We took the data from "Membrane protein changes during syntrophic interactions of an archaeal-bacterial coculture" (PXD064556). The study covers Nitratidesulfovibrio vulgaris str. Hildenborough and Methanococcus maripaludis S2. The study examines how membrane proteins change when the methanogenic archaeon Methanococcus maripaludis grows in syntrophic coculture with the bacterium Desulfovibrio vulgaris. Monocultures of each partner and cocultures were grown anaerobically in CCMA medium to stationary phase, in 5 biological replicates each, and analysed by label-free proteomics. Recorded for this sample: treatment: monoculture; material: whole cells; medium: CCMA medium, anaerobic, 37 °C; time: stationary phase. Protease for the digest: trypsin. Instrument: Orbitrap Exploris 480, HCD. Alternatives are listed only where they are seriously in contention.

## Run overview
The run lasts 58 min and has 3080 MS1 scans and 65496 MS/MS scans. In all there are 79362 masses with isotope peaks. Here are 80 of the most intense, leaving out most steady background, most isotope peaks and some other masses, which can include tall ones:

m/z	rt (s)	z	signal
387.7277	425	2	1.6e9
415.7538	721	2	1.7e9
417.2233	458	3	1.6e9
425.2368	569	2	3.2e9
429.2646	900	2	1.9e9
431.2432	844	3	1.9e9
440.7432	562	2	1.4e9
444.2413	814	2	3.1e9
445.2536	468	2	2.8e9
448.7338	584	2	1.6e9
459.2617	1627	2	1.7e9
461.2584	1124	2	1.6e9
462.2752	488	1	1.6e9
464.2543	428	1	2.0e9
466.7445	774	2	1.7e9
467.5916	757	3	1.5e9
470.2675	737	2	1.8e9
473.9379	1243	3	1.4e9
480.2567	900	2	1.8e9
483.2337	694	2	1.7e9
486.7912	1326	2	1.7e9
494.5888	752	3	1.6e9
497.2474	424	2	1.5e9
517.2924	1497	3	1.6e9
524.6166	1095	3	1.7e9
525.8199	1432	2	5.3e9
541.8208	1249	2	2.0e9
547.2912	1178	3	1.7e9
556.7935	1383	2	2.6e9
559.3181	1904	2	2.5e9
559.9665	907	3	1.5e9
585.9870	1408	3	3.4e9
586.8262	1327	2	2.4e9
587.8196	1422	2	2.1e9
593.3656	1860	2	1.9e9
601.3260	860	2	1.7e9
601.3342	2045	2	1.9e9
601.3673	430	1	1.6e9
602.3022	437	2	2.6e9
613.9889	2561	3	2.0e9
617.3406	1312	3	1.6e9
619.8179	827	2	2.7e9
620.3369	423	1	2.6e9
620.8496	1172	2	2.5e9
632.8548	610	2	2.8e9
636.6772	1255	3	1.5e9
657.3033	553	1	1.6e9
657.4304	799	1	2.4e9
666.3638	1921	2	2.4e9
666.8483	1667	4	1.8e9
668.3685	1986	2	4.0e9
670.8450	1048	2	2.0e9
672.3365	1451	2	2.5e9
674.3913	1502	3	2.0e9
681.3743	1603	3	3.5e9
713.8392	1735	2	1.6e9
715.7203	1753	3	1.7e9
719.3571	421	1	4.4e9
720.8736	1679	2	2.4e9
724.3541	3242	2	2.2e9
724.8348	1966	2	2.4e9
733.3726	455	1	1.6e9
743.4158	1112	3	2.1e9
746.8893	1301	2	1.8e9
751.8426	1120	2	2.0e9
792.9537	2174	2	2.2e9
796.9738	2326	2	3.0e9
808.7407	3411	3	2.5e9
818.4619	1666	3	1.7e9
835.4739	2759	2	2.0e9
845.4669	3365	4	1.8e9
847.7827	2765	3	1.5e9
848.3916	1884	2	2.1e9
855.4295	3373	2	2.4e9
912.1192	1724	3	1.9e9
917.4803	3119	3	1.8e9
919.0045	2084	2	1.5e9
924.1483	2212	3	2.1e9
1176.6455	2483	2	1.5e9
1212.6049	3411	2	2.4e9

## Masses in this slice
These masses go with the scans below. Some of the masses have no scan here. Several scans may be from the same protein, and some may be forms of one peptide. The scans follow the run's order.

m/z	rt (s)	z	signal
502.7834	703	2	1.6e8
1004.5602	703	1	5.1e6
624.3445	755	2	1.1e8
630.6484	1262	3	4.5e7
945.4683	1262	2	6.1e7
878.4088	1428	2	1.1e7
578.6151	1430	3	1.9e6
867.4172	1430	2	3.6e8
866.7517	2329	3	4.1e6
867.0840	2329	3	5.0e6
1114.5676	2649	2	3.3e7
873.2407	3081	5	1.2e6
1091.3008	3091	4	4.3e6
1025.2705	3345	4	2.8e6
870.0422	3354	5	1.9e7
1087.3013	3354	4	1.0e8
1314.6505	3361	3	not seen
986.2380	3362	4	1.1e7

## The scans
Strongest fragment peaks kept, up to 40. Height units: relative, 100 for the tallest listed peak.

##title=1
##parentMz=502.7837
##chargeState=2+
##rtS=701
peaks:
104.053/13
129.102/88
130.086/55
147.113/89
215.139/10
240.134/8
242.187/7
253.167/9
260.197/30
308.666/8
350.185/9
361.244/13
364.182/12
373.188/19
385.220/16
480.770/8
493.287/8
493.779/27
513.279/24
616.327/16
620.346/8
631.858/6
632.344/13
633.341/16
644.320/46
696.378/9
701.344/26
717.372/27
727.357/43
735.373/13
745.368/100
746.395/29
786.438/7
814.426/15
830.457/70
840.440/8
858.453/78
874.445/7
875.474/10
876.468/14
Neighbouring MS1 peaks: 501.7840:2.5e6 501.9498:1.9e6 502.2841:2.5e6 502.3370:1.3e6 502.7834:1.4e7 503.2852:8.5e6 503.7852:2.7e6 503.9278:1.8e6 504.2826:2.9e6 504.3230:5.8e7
Suggested sequence: IRDQMTLK (confidence 99%)
Source protein: Large ribosomal subunit protein uL10 (rpl10, Q6M0L1)
Annotated peaks: b6 = 745.368, y1 = 147.113, y1-H2O = 129.102, b7 = 858.453, a7 = 830.457, y1-NH3 = 130.086, b5 = 644.320, b6-H2O = 727.357, y2 = 260.197, a6 = 717.372, precursor-H2O^2 = 493.779, b4 = 513.279, b6^2 = 373.188, b3 = 385.220, a5 = 616.327, y6 = 735.373, imm. M = 104.053, y3 = 361.244, b6-H2O^2 = 364.182, internal-TL = 215.139, b2-NH3 = 253.167, b7-H2O = 840.440, y5 = 620.346, y2-H2O = 242.187, y7-NH3 = 874.445

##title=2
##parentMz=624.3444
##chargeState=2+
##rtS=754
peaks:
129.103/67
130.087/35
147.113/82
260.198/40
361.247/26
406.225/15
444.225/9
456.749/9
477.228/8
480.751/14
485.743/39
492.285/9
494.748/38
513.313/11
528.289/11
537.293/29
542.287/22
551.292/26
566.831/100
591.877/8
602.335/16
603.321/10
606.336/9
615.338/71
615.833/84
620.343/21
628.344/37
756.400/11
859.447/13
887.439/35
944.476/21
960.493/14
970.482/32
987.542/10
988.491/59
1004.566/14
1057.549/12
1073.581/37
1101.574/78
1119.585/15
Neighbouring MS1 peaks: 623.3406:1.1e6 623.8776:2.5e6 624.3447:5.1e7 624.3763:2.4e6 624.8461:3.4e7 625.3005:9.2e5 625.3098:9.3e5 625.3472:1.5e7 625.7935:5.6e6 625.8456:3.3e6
Relative to scan 1, this peptide measures about 243.12 Da heavier. Recurring here: scan 1's y1, y2, y3 and y5. Moved by the same mass, divided by the ion's charge: scan 1's b3 to 628.344 (b5 here), b4 to 756.400 (b6 here), b5 to 887.439 (b7 here), b6 to 988.491 (b8 here), b6^2 to 494.748 (b8^2 here).
Suggested sequence: DKIRDQMTLK (confidence 99%)
Source protein: Large ribosomal subunit protein uL10 (rpl10, Q6M0L1)
Annotated peaks: y9^2 = 566.831, precursor-NH3^2 = 615.833, y1 = 147.113, b9 = 1101.574, precursor-H2O^2 = 615.338, y1-H2O = 129.103, b8 = 988.491, y2 = 260.198, b8-H2O^2 = 485.743, b8^2 = 494.748, a9 = 1073.581, b5 = 628.344, b7 = 887.439, y1-NH3 = 130.087, b8-H2O = 970.482, b9^2 = 551.292, y3 = 361.247, b9-H2O^2 = 542.287, y5 = 620.343, y5-H2O = 602.335, a8 = 960.493, y8 = 1004.566, a7 = 859.447, b6 = 756.400, b4 = 513.313, y5-NH3 = 603.321, y4 = 492.285, b7^2 = 444.225

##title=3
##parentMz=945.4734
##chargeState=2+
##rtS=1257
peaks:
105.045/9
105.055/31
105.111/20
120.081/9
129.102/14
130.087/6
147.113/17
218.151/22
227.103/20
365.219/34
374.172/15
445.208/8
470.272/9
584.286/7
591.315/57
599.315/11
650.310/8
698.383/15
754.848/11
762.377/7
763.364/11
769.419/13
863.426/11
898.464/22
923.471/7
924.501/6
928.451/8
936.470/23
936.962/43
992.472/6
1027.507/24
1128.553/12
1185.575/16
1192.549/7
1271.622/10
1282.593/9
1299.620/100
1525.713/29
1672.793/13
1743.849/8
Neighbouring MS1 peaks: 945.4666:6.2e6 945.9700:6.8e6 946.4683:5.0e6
Suggested sequence: RAIEEVAEETGNPEFAK (confidence 99%)
Source protein: Large ribosomal subunit protein uL10 (rpl10, Q6M0L1)
Annotated peaks: b12 = 1299.620, y5 = 591.315, precursor-NH3^2 = 936.962, y3 = 365.219, b14 = 1525.713, b9 = 1027.507, precursor-H2O^2 = 936.470, b8 = 898.464, y2 = 218.151, internal-PE = 227.103, y1 = 147.113, b11 = 1185.575, b6 = 698.383, internal-PEF = 374.172, y1-H2O = 129.102, b7 = 769.419, b15 = 1672.793, b10 = 1128.553, y8 = 863.426, b14-NH3^2 = 754.848, b5 = 599.315, b14^2 = 763.364, a12 = 1271.622, b12-NH3 = 1282.593, b4 = 470.272, imm. F = 120.081, internal-PEFA = 445.208, b12^2 = 650.310, y7 = 762.377, b11-H2O^2 = 584.286, y11 = 1192.549, y9 = 992.472, y1-NH3 = 130.087

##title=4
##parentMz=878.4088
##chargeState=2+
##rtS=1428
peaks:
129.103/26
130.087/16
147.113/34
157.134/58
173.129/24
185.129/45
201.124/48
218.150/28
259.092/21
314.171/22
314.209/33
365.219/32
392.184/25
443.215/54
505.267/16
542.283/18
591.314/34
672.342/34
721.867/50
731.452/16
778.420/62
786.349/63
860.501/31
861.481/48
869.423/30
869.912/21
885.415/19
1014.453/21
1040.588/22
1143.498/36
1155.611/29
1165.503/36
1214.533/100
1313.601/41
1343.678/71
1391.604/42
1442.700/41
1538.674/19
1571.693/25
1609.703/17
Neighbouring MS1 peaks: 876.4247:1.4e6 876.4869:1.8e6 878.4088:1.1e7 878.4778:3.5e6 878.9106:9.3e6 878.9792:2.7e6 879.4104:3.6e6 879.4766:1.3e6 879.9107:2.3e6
Suggested sequence: no peptide assigned

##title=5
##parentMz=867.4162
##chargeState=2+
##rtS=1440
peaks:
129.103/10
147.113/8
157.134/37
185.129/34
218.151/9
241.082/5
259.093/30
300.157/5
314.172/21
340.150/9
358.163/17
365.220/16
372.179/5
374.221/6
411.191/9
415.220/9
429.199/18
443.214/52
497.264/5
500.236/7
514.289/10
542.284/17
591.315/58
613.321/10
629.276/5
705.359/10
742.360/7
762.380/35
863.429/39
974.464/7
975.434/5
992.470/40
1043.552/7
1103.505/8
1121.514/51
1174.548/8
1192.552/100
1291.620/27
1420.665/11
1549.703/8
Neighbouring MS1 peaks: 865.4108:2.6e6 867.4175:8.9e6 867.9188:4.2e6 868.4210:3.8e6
Relative to scan 3, this peptide measures about 156.11 Da lighter. Shared peaks include scan 3's y1, y2, y3, y5, y7, y8, y9 and y11. Moved by the same mass: that scan's b8 to 742.360 (b7 here).
Suggested sequence: AIEEVAEETGNPEFAK (confidence 99%)
Source protein: Large ribosomal subunit protein uL10 (rpl10, Q6M0L1)
Annotated peaks: y11 = 1192.552, y5 = 591.315, b4 = 443.214, y10 = 1121.514, y9 = 992.470, y8 = 863.429, a2 = 157.134, y7 = 762.380, b2 = 185.129, internal-EE = 259.093, y12 = 1291.620, b3 = 314.172, internal-EEVA = 429.199, internal-EEV = 358.163, b5 = 542.284, y3 = 365.220, y13 = 1420.665, a5 = 514.289, y1-H2O = 129.103, y6 = 705.359, b6 = 613.321, y2 = 218.151, a4 = 415.220, internal-EEV-H2O = 340.150, y10-H2O = 1103.505, y1 = 147.113, y11-H2O = 1174.548, y14 = 1549.703, y9-H2O = 974.464, b7 = 742.360, internal-IEE = 372.179, internal-EE-H2O = 241.082, internal-EVA = 300.157

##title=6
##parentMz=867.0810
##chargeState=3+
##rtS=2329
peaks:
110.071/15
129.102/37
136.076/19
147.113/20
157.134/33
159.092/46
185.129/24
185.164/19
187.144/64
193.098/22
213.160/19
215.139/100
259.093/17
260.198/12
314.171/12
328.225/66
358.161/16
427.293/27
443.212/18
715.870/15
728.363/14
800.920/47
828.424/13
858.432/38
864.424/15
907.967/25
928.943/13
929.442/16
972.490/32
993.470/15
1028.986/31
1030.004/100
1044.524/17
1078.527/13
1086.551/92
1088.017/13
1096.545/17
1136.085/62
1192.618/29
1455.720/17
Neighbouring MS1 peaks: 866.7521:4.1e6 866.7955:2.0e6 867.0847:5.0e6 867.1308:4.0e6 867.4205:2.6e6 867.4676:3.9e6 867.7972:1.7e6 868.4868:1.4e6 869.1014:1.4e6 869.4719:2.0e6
Suggested sequence: AIEEVAEETGNPEFAKLVDYMDK as its M+1 isotope (confidence 90%)
Source protein: Large ribosomal subunit protein uL10 (rpl10, Q6M0L1)
Annotated peaks: y1-H2O = 129.102, a2 = 157.134, y18^2 = 1028.986, b2 = 185.129, y1 = 147.113, imm. Y = 136.076, b4 = 443.212, y12 = 1455.720, y16^2 isotope = 929.442, y17^2 = 993.470, y15^2 = 864.424, y12^2 = 728.363, y19^2 = 1078.527, y16^2 = 928.943, b3 = 314.171

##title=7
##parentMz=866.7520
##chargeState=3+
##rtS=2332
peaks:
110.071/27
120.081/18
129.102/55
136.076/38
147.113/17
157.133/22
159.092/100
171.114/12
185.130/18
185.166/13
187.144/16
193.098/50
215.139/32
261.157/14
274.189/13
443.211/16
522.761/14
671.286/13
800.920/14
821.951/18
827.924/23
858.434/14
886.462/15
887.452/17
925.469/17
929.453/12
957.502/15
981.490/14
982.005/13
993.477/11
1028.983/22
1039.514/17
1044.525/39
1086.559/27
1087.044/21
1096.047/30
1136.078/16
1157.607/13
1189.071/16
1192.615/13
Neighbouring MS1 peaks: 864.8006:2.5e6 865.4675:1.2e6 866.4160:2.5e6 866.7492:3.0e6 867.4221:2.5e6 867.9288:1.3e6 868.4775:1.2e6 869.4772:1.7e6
Suggested sequence: GYWNDIGHPWDVLSANNHFLNK as its M+1 isotope (confidence 90%)
Source protein: Bifunctional protein GlmU (MMP1076, Q6LYB5)
Annotated peaks: imm. W = 159.092, y1-H2O = 129.102, a2 = 193.098, y9 = 1044.525, imm. Y = 136.076, y19^2 = 1096.047, imm. H = 110.071, y14^2 = 827.924, y19-H2O^2 = 1087.044, imm. F = 120.081, y1 = 147.113, y15-H2O^2 = 887.452, y20^2 = 1189.071, y7 = 886.462, y8 = 957.502, y9^2 = 522.761, y17^2 = 981.490, y2 = 261.157, b11^2 = 671.286, y10 = 1157.607, internal-IG = 171.114

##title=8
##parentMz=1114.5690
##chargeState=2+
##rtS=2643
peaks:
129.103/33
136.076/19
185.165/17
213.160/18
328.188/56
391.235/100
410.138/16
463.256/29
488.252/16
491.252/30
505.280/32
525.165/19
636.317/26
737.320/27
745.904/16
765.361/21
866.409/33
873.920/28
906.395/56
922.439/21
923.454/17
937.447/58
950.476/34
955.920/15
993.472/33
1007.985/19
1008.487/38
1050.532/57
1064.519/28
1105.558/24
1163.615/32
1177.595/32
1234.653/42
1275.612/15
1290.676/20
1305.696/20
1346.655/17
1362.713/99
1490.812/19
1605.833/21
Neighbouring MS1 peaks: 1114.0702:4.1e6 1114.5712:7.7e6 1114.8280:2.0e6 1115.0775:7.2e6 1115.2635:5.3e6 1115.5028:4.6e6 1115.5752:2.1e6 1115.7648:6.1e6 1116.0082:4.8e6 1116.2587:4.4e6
Suggested sequence: LVDYMDKGAAIIATEMNPFK as its M+1 isotope (confidence 99%)
Source protein: Large ribosomal subunit protein uL10 (rpl10, Q6M0L1)
Annotated peaks: y3 = 391.235, y13 = 1362.713, y8 = 937.447, y9 = 1050.532, b3 = 328.188, y11 = 1234.653, y18^2 isotope = 1008.487, y17^2 = 950.476, y1-H2O = 129.103, y7 = 866.409, b9 = 993.472, y10 = 1163.615, b11 = 1177.595, y4 = 505.280, b4 = 491.252, a4 = 463.256, b10 = 1064.519, b6 = 737.320, y5 = 636.317, precursor-NH3^2 = 1105.558, b8 = 922.439, y15 = 1605.833, y6 = 765.361, b12 = 1290.676, y12 = 1305.696, imm. Y = 136.076, internal-DYMD = 525.165, y18^2 = 1007.985, y14 = 1490.812, b2 = 213.160, a2 = 185.165, y14^2 = 745.904, y4-NH3 = 488.252, internal-DYM = 410.138

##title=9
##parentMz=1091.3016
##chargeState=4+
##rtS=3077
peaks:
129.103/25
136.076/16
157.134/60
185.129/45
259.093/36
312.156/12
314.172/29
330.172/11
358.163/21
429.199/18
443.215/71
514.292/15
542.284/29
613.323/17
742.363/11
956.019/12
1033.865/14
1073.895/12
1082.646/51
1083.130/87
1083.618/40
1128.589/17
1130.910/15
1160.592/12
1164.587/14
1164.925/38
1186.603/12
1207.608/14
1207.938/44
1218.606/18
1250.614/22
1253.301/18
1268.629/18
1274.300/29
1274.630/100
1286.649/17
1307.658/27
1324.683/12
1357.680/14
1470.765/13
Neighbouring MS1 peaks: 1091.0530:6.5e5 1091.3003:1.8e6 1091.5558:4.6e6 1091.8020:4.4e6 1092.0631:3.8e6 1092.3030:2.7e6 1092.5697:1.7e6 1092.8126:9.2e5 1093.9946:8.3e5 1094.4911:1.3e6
Against scan 5, the neutral mass is about 2628.36 Da heavier. Shared peaks include scan 5's b2, b3, b4, b5, b6 and b7.
Suggested sequence: AIEEVAEETGNPEFAKLVDYMDKGAAIIATEM(+15.99)NPFKLYK (confidence 90%)
Source protein: Large ribosomal subunit protein uL10 (rpl10, Q6M0L1)
Annotated peaks: y34^3 isotope = 1274.630, b4 = 443.215, a2 = 157.134, b2 = 185.129, y32^3 isotope = 1207.938, y31^3 isotope = 1164.925, internal-EE = 259.093, b5 = 542.284, y34^3 = 1274.300, b3 = 314.172, y1-H2O = 129.103, y33^3 = 1250.614, internal-EEV = 358.163, internal-EEVA = 429.199, y10-H2O = 1268.629, b6 = 613.323, y20-CH4SO^2 = 1128.589, y10 = 1286.649, imm. Y = 136.076, y30^3 = 1130.910, a5 = 514.292, y32^3 = 1207.608, y31^3 = 1164.587, y11 = 1357.680, y12 = 1470.765, y20^2 = 1160.592, y17^2 = 956.019, y28^3 = 1073.895, b7 = 742.363

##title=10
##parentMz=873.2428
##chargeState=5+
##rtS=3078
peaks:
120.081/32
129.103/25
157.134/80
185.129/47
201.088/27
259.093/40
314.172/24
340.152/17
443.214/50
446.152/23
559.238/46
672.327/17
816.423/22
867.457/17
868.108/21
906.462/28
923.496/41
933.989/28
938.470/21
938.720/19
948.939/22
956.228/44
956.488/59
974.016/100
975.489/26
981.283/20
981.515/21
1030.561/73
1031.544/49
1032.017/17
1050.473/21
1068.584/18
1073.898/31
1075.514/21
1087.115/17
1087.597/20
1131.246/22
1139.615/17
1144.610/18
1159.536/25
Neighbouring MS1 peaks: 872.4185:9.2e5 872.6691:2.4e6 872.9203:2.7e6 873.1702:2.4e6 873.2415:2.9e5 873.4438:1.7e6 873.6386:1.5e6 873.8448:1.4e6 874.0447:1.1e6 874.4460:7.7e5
Suggested sequence: AIEEVAEETGNPEFAKLVDYMDKGAAIIATEM(+15.99)NPFKLYK (confidence 40%) / AIEEVAEETGNPEFAKLVDYM(+15.99)DKGAAIIATEMNPFKLYK (confidence 20%)
Positional isomers that this scan does not fully resolve.
Source protein: Large ribosomal subunit protein uL10 (rpl10, Q6M0L1), if the peptide is right
Annotated peaks, assuming the first: a2 = 157.134, b4 = 443.214, b2 = 185.129, imm. F = 120.081, y28^3 = 1073.898, y1-H2O = 129.103, b3 = 314.172
Further peaks fit a co-eluting peptide: SDENLLTTLDTYLASGIHIGTQQK/3 at m/z 873.45, with b4 = 446.152, b5 = 559.238, y10 = 1068.584, y11 = 1139.615

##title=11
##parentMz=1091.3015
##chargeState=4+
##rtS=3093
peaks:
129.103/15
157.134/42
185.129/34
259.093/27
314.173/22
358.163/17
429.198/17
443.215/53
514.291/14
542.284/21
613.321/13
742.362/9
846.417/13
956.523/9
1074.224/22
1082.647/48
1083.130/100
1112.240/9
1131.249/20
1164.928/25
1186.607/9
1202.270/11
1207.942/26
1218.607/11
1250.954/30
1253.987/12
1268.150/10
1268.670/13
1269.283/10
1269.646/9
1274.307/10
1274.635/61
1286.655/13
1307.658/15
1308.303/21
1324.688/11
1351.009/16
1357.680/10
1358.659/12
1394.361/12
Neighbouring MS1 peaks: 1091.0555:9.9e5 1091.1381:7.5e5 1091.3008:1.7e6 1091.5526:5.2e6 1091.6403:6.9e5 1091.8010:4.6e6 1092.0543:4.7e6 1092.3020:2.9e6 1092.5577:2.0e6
Same precursor as scan 9 and at about the same time. Recurring here: that scan's b3, b4, b5, b6, b7, y10, y11 and y34^3.
Suggested sequence: AIEEVAEETGNPEFAKLVDYMDKGAAIIATEM(+15.99)NPFKLYK (confidence 60%)
Source protein: Large ribosomal subunit protein uL10 (rpl10, Q6M0L1), if the peptide is right
Annotated peaks: b4 = 443.215, a2 = 157.134, b2 = 185.129, b3 = 314.173, b5 = 542.284, internal-EEV = 358.163, internal-EEVA = 429.198, y1-H2O = 129.103, a5 = 514.291, b6 = 613.321, y10 = 1286.655, y11 = 1357.680, y34^3 = 1274.307, b7 = 742.362

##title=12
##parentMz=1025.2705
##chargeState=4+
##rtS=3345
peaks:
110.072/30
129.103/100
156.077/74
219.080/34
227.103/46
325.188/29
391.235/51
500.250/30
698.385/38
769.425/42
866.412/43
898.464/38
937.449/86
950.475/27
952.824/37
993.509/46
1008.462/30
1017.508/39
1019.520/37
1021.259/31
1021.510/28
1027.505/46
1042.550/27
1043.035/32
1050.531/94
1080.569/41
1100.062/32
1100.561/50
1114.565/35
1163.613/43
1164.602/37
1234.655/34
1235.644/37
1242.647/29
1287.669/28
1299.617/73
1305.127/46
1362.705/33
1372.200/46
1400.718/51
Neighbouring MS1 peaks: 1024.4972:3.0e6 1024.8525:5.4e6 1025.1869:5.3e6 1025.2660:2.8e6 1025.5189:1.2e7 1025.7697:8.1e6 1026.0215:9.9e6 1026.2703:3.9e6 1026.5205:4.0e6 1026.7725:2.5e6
Compared with scan 3, the neutral mass is about 2208.12 Da heavier. The peaks in common include that scan's b6, b7, b8, b9 and b12.
Suggested sequence: RAIEEVAEETGNPEFAKLVDYMDKGAAIIATEMNPFK (confidence 90%)
Source protein: Large ribosomal subunit protein uL10 (rpl10, Q6M0L1)
Annotated peaks: y1-H2O = 129.103, y9 = 1050.531, y8 = 937.449, b12 = 1299.617, y3 = 391.235, b20^2 isotope = 1100.561, internal-PE = 227.103, b9 = 1027.505, y10 = 1163.613, y7 = 866.412, b7 = 769.425, b8 = 898.464, b6 = 698.385, y11 = 1234.655, y13 = 1362.705, b20^2 = 1100.062, y12-H2O = 1287.669, y17^2 = 950.475, b19^2 = 1042.550

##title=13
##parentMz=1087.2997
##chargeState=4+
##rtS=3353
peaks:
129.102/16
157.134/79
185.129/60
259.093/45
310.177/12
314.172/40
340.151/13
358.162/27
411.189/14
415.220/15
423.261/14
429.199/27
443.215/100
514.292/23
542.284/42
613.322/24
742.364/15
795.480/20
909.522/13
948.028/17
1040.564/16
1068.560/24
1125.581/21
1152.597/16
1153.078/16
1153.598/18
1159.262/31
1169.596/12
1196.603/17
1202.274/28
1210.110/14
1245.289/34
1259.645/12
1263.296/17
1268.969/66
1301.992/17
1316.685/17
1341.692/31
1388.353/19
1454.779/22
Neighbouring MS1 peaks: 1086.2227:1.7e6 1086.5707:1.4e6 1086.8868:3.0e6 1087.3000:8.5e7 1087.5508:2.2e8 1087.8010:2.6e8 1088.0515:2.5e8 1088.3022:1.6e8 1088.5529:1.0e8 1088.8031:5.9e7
Relative to scan 9, the neutral mass is about 16.01 Da lighter. Recurring here: that scan's b2, b3, b4, b5, b6 and b7. Shifted by that mass, divided by the ion's charge: scan 9's y11 to 1341.692, y12 to 1454.779, y17^2 to 948.028, y20^2 to 1152.597, y28^3 to 1068.560.
Suggested sequence: AIEEVAEETGNPEFAKLVDYMDKGAAIIATEMNPFKLYK (confidence 99%)
Source protein: Large ribosomal subunit protein uL10 (rpl10, Q6M0L1)
Annotated peaks: b4 = 443.215, a2 = 157.134, y34^3 = 1268.969, b2 = 185.129, internal-EE = 259.093, b5 = 542.284, b3 = 314.172, y33^3 = 1245.289, y11 = 1341.692, y31^3 = 1159.262, y32^3 = 1202.274, internal-EEVA = 429.199, internal-EEV = 358.162, y28^3 = 1068.560, b6 = 613.322, a5 = 514.292, y12 = 1454.779, y30^3 = 1125.581, y6 = 795.480, y35^3 = 1301.992, y17^2 = 948.028, y20^2 = 1152.597, y1-H2O = 129.102, y8 = 1040.564, a4 = 415.220, b7 = 742.364, y21^2 = 1210.110, y3 = 423.261, y7 = 909.522, internal-EEV-H2O = 340.151, y22^2 = 1259.645, y2 = 310.177, y9 = 1169.596

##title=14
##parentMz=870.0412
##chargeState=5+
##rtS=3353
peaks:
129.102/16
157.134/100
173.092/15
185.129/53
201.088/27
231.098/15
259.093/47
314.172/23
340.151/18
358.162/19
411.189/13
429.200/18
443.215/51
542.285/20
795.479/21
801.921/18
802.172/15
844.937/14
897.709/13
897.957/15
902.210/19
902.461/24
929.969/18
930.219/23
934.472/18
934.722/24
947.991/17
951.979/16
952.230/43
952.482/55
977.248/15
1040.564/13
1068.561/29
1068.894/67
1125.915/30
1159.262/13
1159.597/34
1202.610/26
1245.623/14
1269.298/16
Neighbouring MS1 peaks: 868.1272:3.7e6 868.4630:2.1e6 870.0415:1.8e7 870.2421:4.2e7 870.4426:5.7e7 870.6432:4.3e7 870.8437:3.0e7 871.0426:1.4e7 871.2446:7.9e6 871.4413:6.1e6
Same neutral mass as scan 13, in a different charge state and at about the same time. Recurring here: scan 13's b2, b3, b4, b5, y6, y8, y28^3 and y31^3.
Suggested sequence: AIEEVAEETGNPEFAKLVDYMDKGAAIIATEMNPFKLYK (confidence 60%)
Source protein: Large ribosomal subunit protein uL10 (rpl10, Q6M0L1), if the peptide is right
Annotated peaks: a2 = 157.134, y28^3 isotope = 1068.894, b2 = 185.129, b4 = 443.215, y31^3 isotope = 1159.597, y28^3 = 1068.561, b3 = 314.172, y6 = 795.479, b5 = 542.285, internal-EEV = 358.162, internal-EEVA = 429.200, internal-EEV-H2O = 340.151, y1-H2O = 129.102, y31^3 = 1159.262, y8 = 1040.564

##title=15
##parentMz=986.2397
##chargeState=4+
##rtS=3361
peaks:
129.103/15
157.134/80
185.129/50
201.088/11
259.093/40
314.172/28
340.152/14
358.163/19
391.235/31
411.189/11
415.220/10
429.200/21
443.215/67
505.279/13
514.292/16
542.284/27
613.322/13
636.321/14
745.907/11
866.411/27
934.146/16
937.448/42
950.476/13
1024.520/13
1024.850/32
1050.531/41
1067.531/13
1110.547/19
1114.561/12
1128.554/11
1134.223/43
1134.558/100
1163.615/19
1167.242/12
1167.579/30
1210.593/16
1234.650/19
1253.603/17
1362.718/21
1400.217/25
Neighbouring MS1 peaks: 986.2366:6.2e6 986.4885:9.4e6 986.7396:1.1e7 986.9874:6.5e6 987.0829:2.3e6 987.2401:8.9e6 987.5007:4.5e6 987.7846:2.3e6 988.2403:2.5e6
Compared with scan 12, the neutral mass is about 156.12 Da lighter. The peaks in common include that scan's y3, y7, y8, y9, y10, y11, y13 and y17^2.
Suggested sequence: AIEEVAEETGNPEFAKLVDYMDKGAAIIATEMNPFK (confidence 99%)
Source protein: Large ribosomal subunit protein uL10 (rpl10, Q6M0L1)
Annotated peaks: y31^3 isotope = 1134.558, a2 = 157.134, b4 = 443.215, b2 = 185.129, y31^3 = 1134.223, y8 = 937.448, y9 = 1050.531, internal-EE = 259.093, y28^3 isotope = 1024.850, y3 = 391.235, y32^3 isotope = 1167.579, b3 = 314.172, b5 = 542.284, y7 = 866.411, y25^2 = 1400.217, internal-EEVA = 429.200, y13 = 1362.718, internal-EEV = 358.163, y10 = 1163.615, y30^3 = 1110.547, y11 = 1234.650, a5 = 514.292, y1-H2O = 129.103, internal-EEV-H2O = 340.152, y5 = 636.321, y29^3 = 1067.531, b6 = 613.322, y17^2 = 950.476, y4 = 505.279, y28^3 = 1024.520, y32^3 = 1167.242, internal-AE = 201.088, y14^2 = 745.907, a4 = 415.220

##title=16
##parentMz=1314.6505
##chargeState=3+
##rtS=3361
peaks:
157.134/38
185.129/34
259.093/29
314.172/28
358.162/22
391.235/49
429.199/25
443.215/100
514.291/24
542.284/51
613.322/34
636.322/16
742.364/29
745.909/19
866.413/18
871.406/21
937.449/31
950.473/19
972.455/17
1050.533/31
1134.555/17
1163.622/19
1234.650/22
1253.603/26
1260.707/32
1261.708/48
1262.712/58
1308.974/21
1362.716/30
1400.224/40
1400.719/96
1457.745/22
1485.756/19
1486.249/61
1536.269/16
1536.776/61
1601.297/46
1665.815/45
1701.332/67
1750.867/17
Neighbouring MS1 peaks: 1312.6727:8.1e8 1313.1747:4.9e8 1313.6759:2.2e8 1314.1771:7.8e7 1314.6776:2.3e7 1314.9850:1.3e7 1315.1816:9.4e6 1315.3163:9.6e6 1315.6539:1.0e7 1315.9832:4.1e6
Same neutral mass as scan 15, in a different charge state and at about the same time. Recurring here: that scan's y8, y9, y10, y11, y13, y14^2, y17^2 and y25^2.
Suggested sequence: AIEEVAEETGNPEFAKLVDYMDKGAAIIATEMNPFK (confidence 99%)
Source protein: Large ribosomal subunit protein uL10 (rpl10, Q6M0L1)
Annotated peaks: b4 = 443.215, y25^2 isotope = 1400.719, y27^2 isotope = 1486.249, b5 = 542.284, y3 = 391.235, y25^2 = 1400.224, a2 = 157.134, b2 = 185.129, b6 = 613.322, y9 = 1050.533, y8 = 937.449, y13 = 1362.716, internal-EE = 259.093, b7 = 742.364, b3 = 314.172, internal-EEVA = 429.199, a5 = 514.291, y11 = 1234.650, internal-EEV = 358.162, b8 = 871.406, precursor-NH3^3 = 1308.974, y14^2 = 745.909, y17^2 = 950.473, y10 = 1163.622, y27^2 = 1485.756, y7 = 866.413, b9 = 972.455, y5 = 636.322, y28^2 = 1536.269

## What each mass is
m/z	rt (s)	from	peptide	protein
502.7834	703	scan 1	IRDQMTLK	rpl10
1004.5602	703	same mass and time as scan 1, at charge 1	IRDQMTLK	rpl10
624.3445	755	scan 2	DKIRDQMTLK	rpl10
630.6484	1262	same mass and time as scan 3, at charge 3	RAIEEVAEETGNPEFAK	rpl10
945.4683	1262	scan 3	RAIEEVAEETGNPEFAK	rpl10
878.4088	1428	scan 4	unknown	-
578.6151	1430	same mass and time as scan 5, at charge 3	AIEEVAEETGNPEFAK	rpl10
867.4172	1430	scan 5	AIEEVAEETGNPEFAK	rpl10
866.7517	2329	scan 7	GYWNDIGHPWDVLSANNHFLNK as its M+1 isotope	MMP1076
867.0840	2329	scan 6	AIEEVAEETGNPEFAKLVDYMDK as its M+1 isotope	rpl10
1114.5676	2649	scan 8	LVDYMDKGAAIIATEMNPFK as its M+1 isotope	rpl10
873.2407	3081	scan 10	AIEEVAEETGNPEFAKLVDYMDKGAAIIATEM(+15.99)NPFKLYK (only a guess)	rpl10, if the peptide is right
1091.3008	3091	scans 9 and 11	AIEEVAEETGNPEFAKLVDYMDKGAAIIATEM(+15.99)NPFKLYK	rpl10
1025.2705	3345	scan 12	RAIEEVAEETGNPEFAKLVDYMDKGAAIIATEMNPFK	rpl10
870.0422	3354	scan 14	AIEEVAEETGNPEFAKLVDYMDKGAAIIATEMNPFKLYK (uncertain)	rpl10, if the peptide is right
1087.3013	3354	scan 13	AIEEVAEETGNPEFAKLVDYMDKGAAIIATEMNPFKLYK	rpl10
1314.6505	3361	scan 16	AIEEVAEETGNPEFAKLVDYMDKGAAIIATEMNPFK	rpl10
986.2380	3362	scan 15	AIEEVAEETGNPEFAKLVDYMDKGAAIIATEMNPFK	rpl10

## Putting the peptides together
- Scans 1, 2, 3, 5, 6, 8, 9, 12, 13, 15 and 16: 9 peptides of Large ribosomal subunit protein uL10 (rpl10, Q6M0L1). These scans cover residues 49-58 and 67-106 of its 335 residues. Scans 10, 11 and 14 may belong here too.